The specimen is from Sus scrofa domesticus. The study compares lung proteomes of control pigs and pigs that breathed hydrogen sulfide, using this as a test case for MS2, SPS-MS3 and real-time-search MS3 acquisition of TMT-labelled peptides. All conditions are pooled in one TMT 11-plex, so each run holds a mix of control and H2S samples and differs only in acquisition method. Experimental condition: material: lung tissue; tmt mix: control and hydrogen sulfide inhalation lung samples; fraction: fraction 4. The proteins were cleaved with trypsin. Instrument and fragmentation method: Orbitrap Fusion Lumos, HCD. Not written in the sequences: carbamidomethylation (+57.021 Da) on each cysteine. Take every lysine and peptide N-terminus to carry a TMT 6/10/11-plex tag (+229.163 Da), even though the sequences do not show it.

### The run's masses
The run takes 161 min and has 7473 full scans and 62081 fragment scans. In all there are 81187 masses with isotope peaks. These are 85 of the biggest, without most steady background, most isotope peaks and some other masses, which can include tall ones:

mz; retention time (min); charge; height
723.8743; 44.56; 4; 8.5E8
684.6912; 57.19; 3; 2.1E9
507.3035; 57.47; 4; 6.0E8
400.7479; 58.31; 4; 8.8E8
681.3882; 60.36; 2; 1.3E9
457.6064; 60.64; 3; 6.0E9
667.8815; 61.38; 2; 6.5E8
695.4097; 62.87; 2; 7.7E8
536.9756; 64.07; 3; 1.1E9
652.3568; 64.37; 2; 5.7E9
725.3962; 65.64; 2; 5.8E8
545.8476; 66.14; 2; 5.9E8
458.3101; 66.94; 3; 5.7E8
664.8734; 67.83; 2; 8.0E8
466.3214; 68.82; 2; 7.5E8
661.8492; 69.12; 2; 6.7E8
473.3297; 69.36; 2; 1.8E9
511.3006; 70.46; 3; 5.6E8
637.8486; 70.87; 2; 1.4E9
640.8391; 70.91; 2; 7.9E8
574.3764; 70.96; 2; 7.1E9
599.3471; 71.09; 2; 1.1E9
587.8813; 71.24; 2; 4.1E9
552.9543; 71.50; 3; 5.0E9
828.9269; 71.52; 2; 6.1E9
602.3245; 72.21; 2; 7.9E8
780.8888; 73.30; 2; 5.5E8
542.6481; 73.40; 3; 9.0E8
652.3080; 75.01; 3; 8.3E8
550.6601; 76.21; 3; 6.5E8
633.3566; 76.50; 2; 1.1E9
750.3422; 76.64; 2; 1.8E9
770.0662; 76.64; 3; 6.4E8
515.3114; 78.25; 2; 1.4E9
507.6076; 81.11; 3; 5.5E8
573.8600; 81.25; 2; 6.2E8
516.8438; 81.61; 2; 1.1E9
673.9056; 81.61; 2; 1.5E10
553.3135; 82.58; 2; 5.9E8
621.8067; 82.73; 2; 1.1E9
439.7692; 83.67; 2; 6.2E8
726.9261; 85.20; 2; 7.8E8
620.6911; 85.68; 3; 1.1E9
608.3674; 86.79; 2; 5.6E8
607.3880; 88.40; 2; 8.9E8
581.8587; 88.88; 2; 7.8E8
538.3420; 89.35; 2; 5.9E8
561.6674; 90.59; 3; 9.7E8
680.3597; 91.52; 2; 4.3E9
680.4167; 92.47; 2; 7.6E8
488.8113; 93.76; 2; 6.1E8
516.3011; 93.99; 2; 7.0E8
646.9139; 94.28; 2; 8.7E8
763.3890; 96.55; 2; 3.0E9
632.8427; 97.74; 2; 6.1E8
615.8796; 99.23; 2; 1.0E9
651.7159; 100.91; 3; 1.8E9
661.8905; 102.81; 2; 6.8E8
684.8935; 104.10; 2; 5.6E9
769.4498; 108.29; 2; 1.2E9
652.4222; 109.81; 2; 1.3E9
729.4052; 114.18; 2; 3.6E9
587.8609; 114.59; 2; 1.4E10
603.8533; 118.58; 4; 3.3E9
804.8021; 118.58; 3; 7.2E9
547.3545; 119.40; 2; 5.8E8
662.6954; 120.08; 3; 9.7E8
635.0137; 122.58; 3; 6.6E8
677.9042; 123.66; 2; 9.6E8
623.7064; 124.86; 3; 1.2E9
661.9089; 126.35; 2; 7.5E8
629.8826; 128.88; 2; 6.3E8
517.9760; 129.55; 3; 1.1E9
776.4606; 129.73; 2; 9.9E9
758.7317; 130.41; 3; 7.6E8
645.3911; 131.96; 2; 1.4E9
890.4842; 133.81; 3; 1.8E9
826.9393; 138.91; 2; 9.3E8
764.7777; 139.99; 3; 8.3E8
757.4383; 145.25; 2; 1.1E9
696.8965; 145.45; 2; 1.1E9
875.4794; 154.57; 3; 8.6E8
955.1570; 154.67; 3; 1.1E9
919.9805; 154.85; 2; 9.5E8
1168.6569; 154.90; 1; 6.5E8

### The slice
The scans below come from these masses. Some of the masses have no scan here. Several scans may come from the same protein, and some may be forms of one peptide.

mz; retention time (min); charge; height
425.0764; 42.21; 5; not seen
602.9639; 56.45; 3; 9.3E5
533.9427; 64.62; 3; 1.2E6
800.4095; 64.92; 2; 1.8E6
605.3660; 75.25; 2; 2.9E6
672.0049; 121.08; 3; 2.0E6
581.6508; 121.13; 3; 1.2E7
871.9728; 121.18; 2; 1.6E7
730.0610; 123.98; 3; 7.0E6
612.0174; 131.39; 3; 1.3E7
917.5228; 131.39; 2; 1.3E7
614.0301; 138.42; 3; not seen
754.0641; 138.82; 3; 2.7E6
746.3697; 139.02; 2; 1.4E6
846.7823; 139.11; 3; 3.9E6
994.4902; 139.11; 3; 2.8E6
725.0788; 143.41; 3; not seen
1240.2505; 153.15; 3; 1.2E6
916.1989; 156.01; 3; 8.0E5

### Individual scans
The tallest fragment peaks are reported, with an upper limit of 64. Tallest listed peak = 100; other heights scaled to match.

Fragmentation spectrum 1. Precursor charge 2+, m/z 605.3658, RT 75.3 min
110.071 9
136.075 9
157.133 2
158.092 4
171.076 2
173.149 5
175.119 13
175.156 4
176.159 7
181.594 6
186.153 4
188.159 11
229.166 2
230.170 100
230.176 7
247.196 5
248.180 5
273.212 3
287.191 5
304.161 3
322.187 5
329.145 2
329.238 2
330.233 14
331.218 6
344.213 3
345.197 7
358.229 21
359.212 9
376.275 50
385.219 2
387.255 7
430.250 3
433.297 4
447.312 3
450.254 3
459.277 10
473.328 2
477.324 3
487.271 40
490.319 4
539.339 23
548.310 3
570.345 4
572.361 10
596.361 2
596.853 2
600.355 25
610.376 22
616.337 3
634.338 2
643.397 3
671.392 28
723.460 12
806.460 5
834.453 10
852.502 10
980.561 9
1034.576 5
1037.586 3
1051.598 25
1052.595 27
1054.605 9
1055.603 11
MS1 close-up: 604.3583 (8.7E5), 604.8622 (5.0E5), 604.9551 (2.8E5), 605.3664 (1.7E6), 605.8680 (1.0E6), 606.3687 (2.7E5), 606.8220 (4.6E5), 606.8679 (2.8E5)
Top hit: GAELAYK (99%)
Peaks accounted for:
y1: 376.275
y2: 539.339
y3: 610.376
y4: 723.460
y5: 852.502
b1: 287.191
b2: 358.229
b3: 487.271
b4: 600.355
b5: 671.392
b6: 834.453
a2: 330.233
a3: 459.277
a4: 572.361
a5: 643.397
a6: 806.460
parent-H2O^2: 596.361
parent-NH3^2: 596.853
immonium Y: 136.075
intact tag: 230.170

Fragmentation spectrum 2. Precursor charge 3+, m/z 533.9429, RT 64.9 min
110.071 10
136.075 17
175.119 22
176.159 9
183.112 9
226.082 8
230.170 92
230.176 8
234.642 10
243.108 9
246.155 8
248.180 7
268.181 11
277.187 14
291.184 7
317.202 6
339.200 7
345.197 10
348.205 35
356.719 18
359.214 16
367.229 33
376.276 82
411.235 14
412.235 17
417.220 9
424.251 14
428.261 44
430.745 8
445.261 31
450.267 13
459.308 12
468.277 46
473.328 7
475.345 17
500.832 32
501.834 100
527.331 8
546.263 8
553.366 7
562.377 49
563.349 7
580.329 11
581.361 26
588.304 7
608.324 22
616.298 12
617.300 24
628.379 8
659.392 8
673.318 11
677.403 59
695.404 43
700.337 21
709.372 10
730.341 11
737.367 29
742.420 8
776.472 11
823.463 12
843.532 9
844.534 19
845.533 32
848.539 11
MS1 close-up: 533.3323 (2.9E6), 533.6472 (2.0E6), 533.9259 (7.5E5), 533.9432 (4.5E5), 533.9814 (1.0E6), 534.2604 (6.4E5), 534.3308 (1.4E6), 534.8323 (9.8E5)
Top hit: EPCGGQNTVPGVR (90%)
Peaks accounted for:
y1: 175.119
y4: 428.261
y5: 527.331
y6: 628.379
y7: 742.420
b1: 359.214
b3: 616.298
b4: 673.318
b5: 730.341
y4-NH3: 411.235
a3: 588.304
intact tag: 230.170
Likely also present: HTLNQVDSVK [z=3] - y1 376.276, b2 468.277, y2 475.345, y3 562.377, b3 581.361, y4 677.403, b4 695.404, y5 776.472, b5 823.463

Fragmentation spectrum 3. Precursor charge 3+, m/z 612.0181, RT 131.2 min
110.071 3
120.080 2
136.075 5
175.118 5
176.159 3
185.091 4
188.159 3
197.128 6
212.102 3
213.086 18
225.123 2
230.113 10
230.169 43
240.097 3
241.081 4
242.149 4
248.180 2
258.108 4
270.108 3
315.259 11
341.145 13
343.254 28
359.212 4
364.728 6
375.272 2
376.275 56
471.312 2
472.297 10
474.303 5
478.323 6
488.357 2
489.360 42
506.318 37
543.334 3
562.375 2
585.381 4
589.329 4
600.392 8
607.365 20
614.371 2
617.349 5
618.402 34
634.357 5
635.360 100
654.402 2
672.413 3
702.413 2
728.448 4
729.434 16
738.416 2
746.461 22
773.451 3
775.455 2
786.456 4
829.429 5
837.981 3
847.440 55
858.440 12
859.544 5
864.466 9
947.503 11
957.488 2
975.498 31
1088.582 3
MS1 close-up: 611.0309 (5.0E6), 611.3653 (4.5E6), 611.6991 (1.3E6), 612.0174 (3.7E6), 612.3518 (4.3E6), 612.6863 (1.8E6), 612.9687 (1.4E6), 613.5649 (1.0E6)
Top hit: LYEPDQLQELK (99%)
Peaks accounted for:
y1: 376.275
y2: 489.360
y3: 618.402
y4: 746.461
y5: 859.544
b1: 343.254
b2: 506.318
b3: 635.360
b5: 847.440
b6: 975.498
b7: 1088.582
y3-H2O: 600.392
y4-H2O: 728.448
y4-NH3: 729.434
y4-H2O^2: 364.728
b3-H2O: 617.349
b5-H2O: 829.429
b6-H2O: 957.488
a1: 315.259
a2: 478.323
a3: 607.365
a6: 947.503
int PD-CO: 185.091
int PD: 213.086
int QE-CO: 230.113
int QE-H2O: 240.097
int QL: 242.149
int QE: 258.108
int PDQ: 341.145
immonium Y: 136.075
intact tag: 230.169

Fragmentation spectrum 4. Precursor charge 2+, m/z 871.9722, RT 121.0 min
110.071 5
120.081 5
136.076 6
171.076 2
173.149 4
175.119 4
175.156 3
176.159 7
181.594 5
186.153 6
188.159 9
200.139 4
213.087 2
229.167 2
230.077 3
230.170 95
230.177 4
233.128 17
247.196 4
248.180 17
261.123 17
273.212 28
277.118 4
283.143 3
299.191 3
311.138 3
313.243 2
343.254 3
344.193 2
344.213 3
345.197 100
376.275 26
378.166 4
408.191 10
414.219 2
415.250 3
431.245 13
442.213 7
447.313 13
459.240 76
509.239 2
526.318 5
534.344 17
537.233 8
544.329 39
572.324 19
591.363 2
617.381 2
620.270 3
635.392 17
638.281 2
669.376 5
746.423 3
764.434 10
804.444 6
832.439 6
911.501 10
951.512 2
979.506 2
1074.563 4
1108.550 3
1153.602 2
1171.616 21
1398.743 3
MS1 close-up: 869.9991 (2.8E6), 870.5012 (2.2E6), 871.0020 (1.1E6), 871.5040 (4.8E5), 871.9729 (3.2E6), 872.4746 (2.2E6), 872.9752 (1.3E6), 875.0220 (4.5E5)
Top hit: N[Deamidated]NIPYFETSAK (98%)
Peaks accounted for:
y1: 376.275
y2: 447.313
y3: 534.344
y4: 635.392
y5: 764.434
y6: 911.501
y7: 1074.563
y8: 1171.616
y10: 1398.743
b1: 345.197
b2: 459.240
b3: 572.324
b4: 669.376
b5: 832.439
b6: 979.506
b7: 1108.550
y4-H2O: 617.381
y5-H2O: 746.423
y8-H2O: 1153.602
b2-NH3: 442.213
a2: 431.245
a3: 544.329
a5: 804.444
a6: 951.512
int PY-CO: 233.128
int PY: 261.123
int FE: 277.118
int YF-CO: 283.143
int YF: 311.138
int FET: 378.166
int PYF: 408.191
int PYFE: 537.233
int PYFET: 638.281
immonium F: 120.081
immonium Y: 136.076
intact tag: 230.170

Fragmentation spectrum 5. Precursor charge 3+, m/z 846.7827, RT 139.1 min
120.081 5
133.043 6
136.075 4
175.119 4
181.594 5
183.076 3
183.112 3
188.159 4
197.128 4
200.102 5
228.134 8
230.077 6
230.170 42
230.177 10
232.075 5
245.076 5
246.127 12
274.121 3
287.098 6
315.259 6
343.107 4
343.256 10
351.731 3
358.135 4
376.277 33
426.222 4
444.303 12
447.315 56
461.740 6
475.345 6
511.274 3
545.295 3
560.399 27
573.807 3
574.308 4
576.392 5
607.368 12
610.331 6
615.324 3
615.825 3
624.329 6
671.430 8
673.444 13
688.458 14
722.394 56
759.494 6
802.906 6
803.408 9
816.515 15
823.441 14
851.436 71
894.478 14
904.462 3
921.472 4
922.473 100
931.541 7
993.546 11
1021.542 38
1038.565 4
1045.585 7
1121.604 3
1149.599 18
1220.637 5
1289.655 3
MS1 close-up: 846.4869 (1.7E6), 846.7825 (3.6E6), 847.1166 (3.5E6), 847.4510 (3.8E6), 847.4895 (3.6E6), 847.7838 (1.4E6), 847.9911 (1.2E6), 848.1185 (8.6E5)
Top hit: LTYDEAVQACLNDGAQIAK (99%)
Peaks accounted for:
y1: 376.277
y2: 447.315
y3: 560.399
y4: 688.458
y5: 759.494
y6: 816.515
y7: 931.541
y8: 1045.585
b1: 343.256
b2: 444.303
b3: 607.368
b4: 722.394
b5: 851.436
b6: 922.473
b7: 1021.542
b8: 1149.599
b9: 1220.637
y4-NH3: 671.430
b6-H2O: 904.462
a1: 315.259
a5: 823.441
a6: 894.478
a7: 993.546
a8: 1121.604
int QA: 200.102
int VQ: 228.134
int ND: 230.077
int AC: 232.075
int DE: 245.076
int CL-CO: 246.127
int CL: 274.121
int NDG: 287.098
int NDGA: 358.135
immonium C(cam): 133.043
immonium Y: 136.075
intact tag: 230.170

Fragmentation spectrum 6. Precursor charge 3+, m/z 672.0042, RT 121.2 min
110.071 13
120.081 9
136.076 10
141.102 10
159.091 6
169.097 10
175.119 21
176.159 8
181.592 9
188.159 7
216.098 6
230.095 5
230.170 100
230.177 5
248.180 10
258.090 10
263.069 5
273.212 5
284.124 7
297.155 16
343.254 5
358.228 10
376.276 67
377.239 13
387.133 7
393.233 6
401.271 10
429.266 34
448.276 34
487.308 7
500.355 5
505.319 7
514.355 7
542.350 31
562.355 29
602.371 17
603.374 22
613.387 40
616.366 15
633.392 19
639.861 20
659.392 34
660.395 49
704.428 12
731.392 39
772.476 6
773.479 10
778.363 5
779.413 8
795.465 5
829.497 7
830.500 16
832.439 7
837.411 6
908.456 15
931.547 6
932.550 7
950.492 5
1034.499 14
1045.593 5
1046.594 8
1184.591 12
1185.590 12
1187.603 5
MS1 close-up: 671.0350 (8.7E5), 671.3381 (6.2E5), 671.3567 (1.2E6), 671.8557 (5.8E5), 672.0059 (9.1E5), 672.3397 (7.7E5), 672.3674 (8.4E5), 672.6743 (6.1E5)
Top hit: FAPADTSDM[Oxidation]EAAWK (99%)
Peaks accounted for:
y1: 376.276
y2: 562.355
y3: 633.392
y4: 704.428
b1: 377.239
b2: 448.276
b4: 616.366
b5: 731.392
b6: 832.439
b8: 1034.499
int PAD: 284.124
immonium F: 120.081
immonium W: 159.091
intact tag: 230.170

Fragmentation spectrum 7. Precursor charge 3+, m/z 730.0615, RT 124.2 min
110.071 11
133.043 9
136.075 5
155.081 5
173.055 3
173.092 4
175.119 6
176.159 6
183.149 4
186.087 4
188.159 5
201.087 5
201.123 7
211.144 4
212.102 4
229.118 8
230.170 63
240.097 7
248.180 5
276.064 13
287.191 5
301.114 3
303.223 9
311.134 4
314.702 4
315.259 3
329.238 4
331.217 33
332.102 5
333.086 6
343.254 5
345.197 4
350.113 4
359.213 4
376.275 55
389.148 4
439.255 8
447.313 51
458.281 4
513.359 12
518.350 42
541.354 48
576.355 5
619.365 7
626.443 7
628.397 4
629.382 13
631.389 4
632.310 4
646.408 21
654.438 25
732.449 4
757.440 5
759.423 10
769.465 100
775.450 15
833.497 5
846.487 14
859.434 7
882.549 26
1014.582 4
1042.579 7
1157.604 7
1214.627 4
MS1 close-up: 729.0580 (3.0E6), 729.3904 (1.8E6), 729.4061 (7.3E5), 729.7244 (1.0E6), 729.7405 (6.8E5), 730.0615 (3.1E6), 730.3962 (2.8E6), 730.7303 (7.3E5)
Top hit: TPLIDLCDGQAEQAAK (99%)
Peaks accounted for:
y1: 376.275
y2: 447.313
y3: 518.350
y4: 646.408
y5: 775.450
y6: 846.487
b1: 331.217
b3: 541.354
b4: 654.438
b5: 769.465
b6: 882.549
b7: 1042.579
b8: 1157.604
b9: 1214.627
y4-H2O: 628.397
y4-NH3: 629.382
y5-H2O: 757.440
a1: 303.223
a3: 513.359
a4: 626.443
a7: 1014.582
int DG: 173.055
int AE-CO: 173.092
int PL-CO: 183.149
int GQ: 186.087
int AE: 201.087
int ID-CO: 201.123
int PL: 211.144
int ID: 229.118
int CD: 276.064
int DGQ: 301.114
int CDG: 333.086
int DLC: 389.148
int PLID: 439.255
immonium C(cam): 133.043
intact tag: 230.170

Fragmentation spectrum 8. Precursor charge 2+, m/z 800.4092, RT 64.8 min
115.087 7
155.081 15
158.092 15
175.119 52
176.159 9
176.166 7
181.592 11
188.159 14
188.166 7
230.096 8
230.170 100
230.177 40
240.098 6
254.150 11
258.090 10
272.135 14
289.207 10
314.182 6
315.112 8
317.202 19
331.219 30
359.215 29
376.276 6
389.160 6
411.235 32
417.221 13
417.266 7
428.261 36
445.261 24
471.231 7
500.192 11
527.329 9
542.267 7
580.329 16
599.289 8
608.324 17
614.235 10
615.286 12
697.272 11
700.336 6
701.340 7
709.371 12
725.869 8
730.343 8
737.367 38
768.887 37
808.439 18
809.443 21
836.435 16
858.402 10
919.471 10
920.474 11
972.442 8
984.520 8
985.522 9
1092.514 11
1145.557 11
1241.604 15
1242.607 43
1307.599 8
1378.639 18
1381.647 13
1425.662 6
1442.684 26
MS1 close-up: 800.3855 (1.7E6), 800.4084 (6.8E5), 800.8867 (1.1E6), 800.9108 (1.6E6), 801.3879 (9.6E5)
The same neutral mass as scan 2, at another charge and at about the same time. Recurring here: scan 2's b1, b5, y1, y4 and y5.
Top hit: EPCGGQNTVPGVR (99%)
Peaks accounted for:
y1: 175.119
y4: 428.261
y5: 527.329
y10: 984.520
y12: 1241.604
b1: 359.215
b5: 730.343
b6: 858.402
b7: 972.442
y1-NH3: 158.092
y3-NH3: 314.182
y4-NH3: 411.235
a1: 331.219
int VPG: 254.150
int PCG: 315.112
int PCGGQ: 500.192
int PCGGQN: 614.235
intact tag: 230.170
y10 isotope: 985.522
Likely also present: SQYEVM[Oxidation]AEQNR [z=2] - y3 417.221, b2 445.261, b3 608.324, b4 737.367, b5 836.435

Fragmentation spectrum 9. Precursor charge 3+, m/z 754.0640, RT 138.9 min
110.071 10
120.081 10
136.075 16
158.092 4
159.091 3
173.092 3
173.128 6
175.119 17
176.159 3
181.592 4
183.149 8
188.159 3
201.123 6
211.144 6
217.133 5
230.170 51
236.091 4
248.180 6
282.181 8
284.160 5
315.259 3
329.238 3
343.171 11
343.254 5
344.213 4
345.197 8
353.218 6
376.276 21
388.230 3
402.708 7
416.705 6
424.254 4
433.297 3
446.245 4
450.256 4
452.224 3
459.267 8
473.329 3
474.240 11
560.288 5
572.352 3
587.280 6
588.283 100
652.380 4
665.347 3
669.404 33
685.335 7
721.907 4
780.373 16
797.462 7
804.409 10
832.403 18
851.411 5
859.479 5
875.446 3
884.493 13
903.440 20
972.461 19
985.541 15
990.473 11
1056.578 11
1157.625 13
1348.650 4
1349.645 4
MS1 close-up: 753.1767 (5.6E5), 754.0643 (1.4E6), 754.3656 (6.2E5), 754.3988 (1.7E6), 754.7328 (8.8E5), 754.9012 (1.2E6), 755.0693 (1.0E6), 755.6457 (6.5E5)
Top hit: DENPFASLTATSQPIAAAAR (99%)
Peaks accounted for:
y1: 175.119
y4: 388.230
y5: 459.267
y6: 572.352
y7: 669.404
y8: 797.462
y9: 884.493
y10: 985.541
y11: 1056.578
y12: 1157.625
b1: 345.197
b2: 474.240
b3: 588.283
b4: 685.335
b5: 832.403
b6: 903.440
b7: 990.473
y1-NH3: 158.092
y7-NH3: 652.380
b7-H2O: 972.461
a2: 446.245
a3: 560.288
a5: 804.409
a6: 875.446
int TA: 173.092
int SL-CO: 173.128
int PI-CO: 183.149
int SL: 201.123
int PI: 211.144
int PIA: 282.181
int PIAA: 353.218
int PIAAA: 424.254
immonium F: 120.081
intact tag: 230.170

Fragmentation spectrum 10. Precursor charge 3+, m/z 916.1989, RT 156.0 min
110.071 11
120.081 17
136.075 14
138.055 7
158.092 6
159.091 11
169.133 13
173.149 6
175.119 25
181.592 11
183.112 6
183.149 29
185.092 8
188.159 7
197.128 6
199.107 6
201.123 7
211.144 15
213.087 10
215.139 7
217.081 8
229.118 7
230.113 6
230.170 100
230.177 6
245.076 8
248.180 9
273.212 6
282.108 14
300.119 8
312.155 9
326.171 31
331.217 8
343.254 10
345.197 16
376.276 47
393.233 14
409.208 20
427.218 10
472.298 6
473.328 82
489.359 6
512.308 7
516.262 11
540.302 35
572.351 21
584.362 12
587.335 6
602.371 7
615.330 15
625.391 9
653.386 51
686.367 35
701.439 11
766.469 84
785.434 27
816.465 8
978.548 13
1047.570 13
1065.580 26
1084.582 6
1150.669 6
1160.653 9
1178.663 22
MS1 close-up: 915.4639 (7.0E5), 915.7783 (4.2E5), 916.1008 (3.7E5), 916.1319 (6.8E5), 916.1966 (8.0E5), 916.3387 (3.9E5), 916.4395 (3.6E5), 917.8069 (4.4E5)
Top hit: no confident match
Some peaks fit a peptide that may have been co-isolated: GDNVAVIGEIDEETDSALDLGNIR [z=3] - y1 175.119, b3 516.262, y5 572.351, b4 615.330, b5 686.367, b6 785.434, b9 1084.582

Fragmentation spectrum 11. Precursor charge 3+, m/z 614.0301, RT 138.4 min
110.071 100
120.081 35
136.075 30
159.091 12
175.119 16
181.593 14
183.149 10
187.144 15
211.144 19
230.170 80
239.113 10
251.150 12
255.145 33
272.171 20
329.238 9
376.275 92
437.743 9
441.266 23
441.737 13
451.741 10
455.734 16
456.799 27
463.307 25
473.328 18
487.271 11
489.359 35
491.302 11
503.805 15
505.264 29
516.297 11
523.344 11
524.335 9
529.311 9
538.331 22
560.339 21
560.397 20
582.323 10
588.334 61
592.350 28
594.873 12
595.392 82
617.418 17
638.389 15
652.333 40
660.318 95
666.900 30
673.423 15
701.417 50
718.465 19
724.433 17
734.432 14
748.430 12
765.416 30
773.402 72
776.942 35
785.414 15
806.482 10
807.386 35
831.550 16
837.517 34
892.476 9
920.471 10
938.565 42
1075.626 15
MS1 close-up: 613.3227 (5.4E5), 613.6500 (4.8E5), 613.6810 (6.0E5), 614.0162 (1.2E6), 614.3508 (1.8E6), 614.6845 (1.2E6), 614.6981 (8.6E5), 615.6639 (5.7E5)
Top hit: WEDIHVITGALK (99%)
Peaks accounted for:
y1: 376.275
y2: 489.359
y3: 560.397
y4: 617.418
y5: 718.465
y6: 831.550
b3: 660.318
b4: 773.402
b5^2: 455.734
b6^2: 505.264
immonium H: 110.071
immonium W: 159.091
intact tag: 230.170
Likely also present: GM[Oxidation]AFLHTLEPLIPR [z=3] - y1 175.119, y2 272.171, y5 595.392, b4 652.333, y6 724.433, b5 765.416, y7 837.517, y8 938.565, y9 1075.626

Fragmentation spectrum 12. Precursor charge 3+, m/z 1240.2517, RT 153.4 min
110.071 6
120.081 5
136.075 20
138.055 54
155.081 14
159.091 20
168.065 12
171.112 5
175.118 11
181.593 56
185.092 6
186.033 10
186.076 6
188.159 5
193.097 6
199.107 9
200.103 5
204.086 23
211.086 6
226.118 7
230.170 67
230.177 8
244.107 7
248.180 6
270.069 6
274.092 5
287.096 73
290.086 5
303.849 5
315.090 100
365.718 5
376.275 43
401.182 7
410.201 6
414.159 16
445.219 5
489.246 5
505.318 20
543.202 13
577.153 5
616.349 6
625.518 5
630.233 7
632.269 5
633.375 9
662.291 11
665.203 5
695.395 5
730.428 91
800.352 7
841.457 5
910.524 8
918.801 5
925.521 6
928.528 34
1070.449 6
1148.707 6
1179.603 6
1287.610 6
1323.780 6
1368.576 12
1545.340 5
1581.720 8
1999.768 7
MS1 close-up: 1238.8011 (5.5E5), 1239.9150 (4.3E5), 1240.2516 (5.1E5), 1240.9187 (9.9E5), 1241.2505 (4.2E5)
Top hit: unassigned

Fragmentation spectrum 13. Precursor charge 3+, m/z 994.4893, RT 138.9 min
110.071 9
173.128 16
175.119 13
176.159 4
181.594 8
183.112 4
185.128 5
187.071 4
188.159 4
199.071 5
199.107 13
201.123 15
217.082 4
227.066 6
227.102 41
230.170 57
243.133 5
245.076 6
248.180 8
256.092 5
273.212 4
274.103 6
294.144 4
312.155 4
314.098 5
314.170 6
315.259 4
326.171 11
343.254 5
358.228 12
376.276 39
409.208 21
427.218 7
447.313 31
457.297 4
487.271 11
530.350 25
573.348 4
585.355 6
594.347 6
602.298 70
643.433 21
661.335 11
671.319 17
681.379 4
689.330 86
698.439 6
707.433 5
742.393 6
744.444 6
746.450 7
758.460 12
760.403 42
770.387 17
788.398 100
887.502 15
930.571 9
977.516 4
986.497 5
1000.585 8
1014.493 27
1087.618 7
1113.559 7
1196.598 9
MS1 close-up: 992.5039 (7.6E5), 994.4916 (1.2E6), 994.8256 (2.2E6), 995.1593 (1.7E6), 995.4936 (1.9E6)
Top hit: QEDSVPEVTVEDSGESLEDLM[Oxidation]AK (98%)
Peaks accounted for:
y1: 376.276
y2: 447.313
y3: 594.347
y4: 707.433
b1: 358.228
b2: 487.271
b3: 602.298
b4: 689.330
b5: 788.398
b7: 1014.493
b8: 1113.559
y3-CH4SO: 530.350
y4-CH4SO: 643.433
y5-CH4SO: 758.460
y6-CH4SO: 887.502
y7-CH4SO: 1000.585
y8-CH4SO: 1087.618
b4-H2O: 671.319
b9-H2O: 1196.598
a4: 661.335
a5: 760.403
a7: 986.497
int VT-CO: 173.128
int VT-H2O: 183.112
int GE: 187.071
int ES-H2O: 199.071
int PE-CO: 199.107
int VT: 201.123
int ES: 217.082
int ED-H2O: 227.066
int PE: 227.102
int LE: 243.133
int ED: 245.076
int SGE-H2O: 256.092
int SGE: 274.103
int VPE: 326.171
int PEVT: 427.218
intact tag: 230.170

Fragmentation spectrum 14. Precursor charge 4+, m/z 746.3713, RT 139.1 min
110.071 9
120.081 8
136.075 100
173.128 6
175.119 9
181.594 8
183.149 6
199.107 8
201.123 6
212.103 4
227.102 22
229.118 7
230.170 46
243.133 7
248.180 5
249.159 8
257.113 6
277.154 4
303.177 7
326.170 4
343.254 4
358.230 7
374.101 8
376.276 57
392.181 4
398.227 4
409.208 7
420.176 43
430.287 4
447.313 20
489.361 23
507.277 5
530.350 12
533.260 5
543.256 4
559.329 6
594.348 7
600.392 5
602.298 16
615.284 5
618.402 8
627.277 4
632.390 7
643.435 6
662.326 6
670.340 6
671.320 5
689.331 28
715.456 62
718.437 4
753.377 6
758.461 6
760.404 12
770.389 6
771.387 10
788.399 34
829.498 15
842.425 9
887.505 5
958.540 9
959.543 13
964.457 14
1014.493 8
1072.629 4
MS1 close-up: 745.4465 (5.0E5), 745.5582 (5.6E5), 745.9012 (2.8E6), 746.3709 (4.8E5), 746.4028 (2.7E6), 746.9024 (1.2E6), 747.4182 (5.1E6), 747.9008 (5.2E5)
Top hit: QEDSVPEVTVEDSGESLEDLM[Oxidation]AK as its M+1 isotope (90%)
Peaks accounted for:
y1: 376.276
y2: 447.313
y3: 594.348
b1: 358.230
b3: 602.298
b4: 689.331
b5: 788.399
b7: 1014.493
y2-NH3: 430.287
y3-CH4SO: 530.350
y4-CH4SO: 643.435
y5-CH4SO: 758.461
y6-CH4SO: 887.505
b4-H2O: 671.320
a5: 760.404
int VPE: 326.170
intact tag: 230.170

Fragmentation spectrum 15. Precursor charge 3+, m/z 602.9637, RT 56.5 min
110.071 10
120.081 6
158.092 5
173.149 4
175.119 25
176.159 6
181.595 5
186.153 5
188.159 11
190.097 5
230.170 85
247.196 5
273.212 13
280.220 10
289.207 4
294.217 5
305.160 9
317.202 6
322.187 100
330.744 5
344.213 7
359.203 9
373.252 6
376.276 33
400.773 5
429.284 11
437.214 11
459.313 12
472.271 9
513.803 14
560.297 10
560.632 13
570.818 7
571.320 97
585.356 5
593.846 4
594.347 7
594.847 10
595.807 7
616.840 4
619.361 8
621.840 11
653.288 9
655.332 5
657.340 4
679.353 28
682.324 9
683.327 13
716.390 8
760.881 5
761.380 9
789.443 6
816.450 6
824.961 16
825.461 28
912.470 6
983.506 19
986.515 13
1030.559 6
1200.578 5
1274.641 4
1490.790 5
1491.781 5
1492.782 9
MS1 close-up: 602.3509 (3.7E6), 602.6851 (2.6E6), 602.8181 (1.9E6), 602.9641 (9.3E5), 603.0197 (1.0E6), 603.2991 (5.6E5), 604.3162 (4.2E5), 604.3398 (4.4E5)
Top hit: KTGM[Oxidation]M[Oxidation]DTDDFR (75%)
Peaks accounted for:
y1: 175.119
y2: 322.187
y3: 437.214
y5: 653.288
b1^2: 294.217
b3^2: 373.252
y1-NH3: 158.092
y2-NH3: 305.160
immonium F: 120.081
intact tag: 230.170

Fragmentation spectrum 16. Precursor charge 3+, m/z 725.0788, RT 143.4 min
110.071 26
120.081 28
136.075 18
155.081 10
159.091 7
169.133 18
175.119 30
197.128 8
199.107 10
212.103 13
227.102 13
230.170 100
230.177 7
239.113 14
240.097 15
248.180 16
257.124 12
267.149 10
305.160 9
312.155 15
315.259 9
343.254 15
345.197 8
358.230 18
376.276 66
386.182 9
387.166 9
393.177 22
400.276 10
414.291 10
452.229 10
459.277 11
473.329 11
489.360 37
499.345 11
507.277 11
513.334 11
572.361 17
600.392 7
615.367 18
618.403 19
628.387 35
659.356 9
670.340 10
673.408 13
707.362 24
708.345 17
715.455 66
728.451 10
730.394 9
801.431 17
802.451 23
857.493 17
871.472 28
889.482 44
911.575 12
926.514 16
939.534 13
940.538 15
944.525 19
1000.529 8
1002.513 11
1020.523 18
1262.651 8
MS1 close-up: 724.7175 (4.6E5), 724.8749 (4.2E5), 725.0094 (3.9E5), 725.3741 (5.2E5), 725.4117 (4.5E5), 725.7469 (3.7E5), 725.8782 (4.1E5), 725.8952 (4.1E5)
Top hit: QTLTESMLEPVPELK (99%)
Peaks accounted for:
y1: 376.276
y2: 489.360
y3: 618.403
y4: 715.455
y6: 911.575
y12^2: 801.431
b1: 358.230
b2: 459.277
b3: 572.361
b4: 673.408
b5: 802.451
b6: 889.482
b7: 1020.523
b9: 1262.651
y3-H2O: 600.392
b6-H2O: 871.472
b7-H2O: 1002.513
intact tag: 230.170

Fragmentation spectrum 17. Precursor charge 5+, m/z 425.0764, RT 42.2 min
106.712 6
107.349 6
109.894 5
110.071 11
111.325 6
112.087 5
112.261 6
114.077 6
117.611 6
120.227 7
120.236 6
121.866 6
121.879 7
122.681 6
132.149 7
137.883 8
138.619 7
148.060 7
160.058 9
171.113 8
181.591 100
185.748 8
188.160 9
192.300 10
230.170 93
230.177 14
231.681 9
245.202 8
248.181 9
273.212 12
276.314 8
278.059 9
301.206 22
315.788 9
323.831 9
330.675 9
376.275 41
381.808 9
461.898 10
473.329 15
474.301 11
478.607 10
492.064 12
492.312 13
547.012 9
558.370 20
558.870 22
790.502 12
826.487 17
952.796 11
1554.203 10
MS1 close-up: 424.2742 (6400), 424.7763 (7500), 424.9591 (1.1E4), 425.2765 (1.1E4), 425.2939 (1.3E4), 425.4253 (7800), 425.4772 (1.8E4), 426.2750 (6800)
Top hit: none found

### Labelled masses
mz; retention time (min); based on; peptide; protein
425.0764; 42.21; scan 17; unknown; -
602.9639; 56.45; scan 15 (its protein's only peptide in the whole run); KTGM[Oxidation]M[Oxidation]DTDDFR (uncertain); Alpha-actinin-1 (A0A4X1U5R9), if the peptide is right (rests on one peptide)
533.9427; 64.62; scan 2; EPCGGQNTVPGVR; HAPLN1
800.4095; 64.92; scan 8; EPCGGQNTVPGVR; HAPLN1
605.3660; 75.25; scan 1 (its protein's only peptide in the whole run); GAELAYK; Anoctamin (A0A480DU69) (rests on one peptide)
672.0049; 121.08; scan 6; FAPADTSDM[Oxidation]EAAWK; VAPB
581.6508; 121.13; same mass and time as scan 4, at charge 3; N[Deamidated]NIPYFETSAK; RAB7A
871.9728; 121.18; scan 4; N[Deamidated]NIPYFETSAK; RAB7A
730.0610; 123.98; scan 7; TPLIDLCDGQAEQAAK; FAM120A
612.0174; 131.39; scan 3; LYEPDQLQELK; FAM120A
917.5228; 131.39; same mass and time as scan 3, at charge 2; LYEPDQLQELK; FAM120A
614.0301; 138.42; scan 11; WEDIHVITGALK; ARHGAP12
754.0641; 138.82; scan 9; DENPFASLTATSQPIAAAAR; UBE4B
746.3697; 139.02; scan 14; QEDSVPEVTVEDSGESLEDLM[Oxidation]AK as its M+1 isotope; UBA5
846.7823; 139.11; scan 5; LTYDEAVQACLNDGAQIAK; HAPLN1
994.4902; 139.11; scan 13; QEDSVPEVTVEDSGESLEDLM[Oxidation]AK; UBA5
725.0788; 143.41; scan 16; QTLTESMLEPVPELK; UBE4B
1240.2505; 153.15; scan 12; unknown; -
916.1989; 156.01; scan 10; unknown; -

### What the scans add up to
- Scans 2, 5 and 8: 2 peptides of Hyaluronan and proteoglycan link protein 1 (HAPLN1, P10859). These scans cover residues 224-236 and 270-288 of its 354 residues.
- Scans 3 and 7: 2 peptides of Constitutive coactivator of PPAR-gamma-like protein 1 (FAM120A, A0A0B8RVX1). These scans cover residues 671-681 and 742-757 of its 1041 residues.
- Scans 9 and 16: 2 peptides of Ubiquitin conjugation factor E4 (UBE4B, A0A8D1EWM6). These scans cover residues 218-237 and 1327-1341 of its 1356 residues.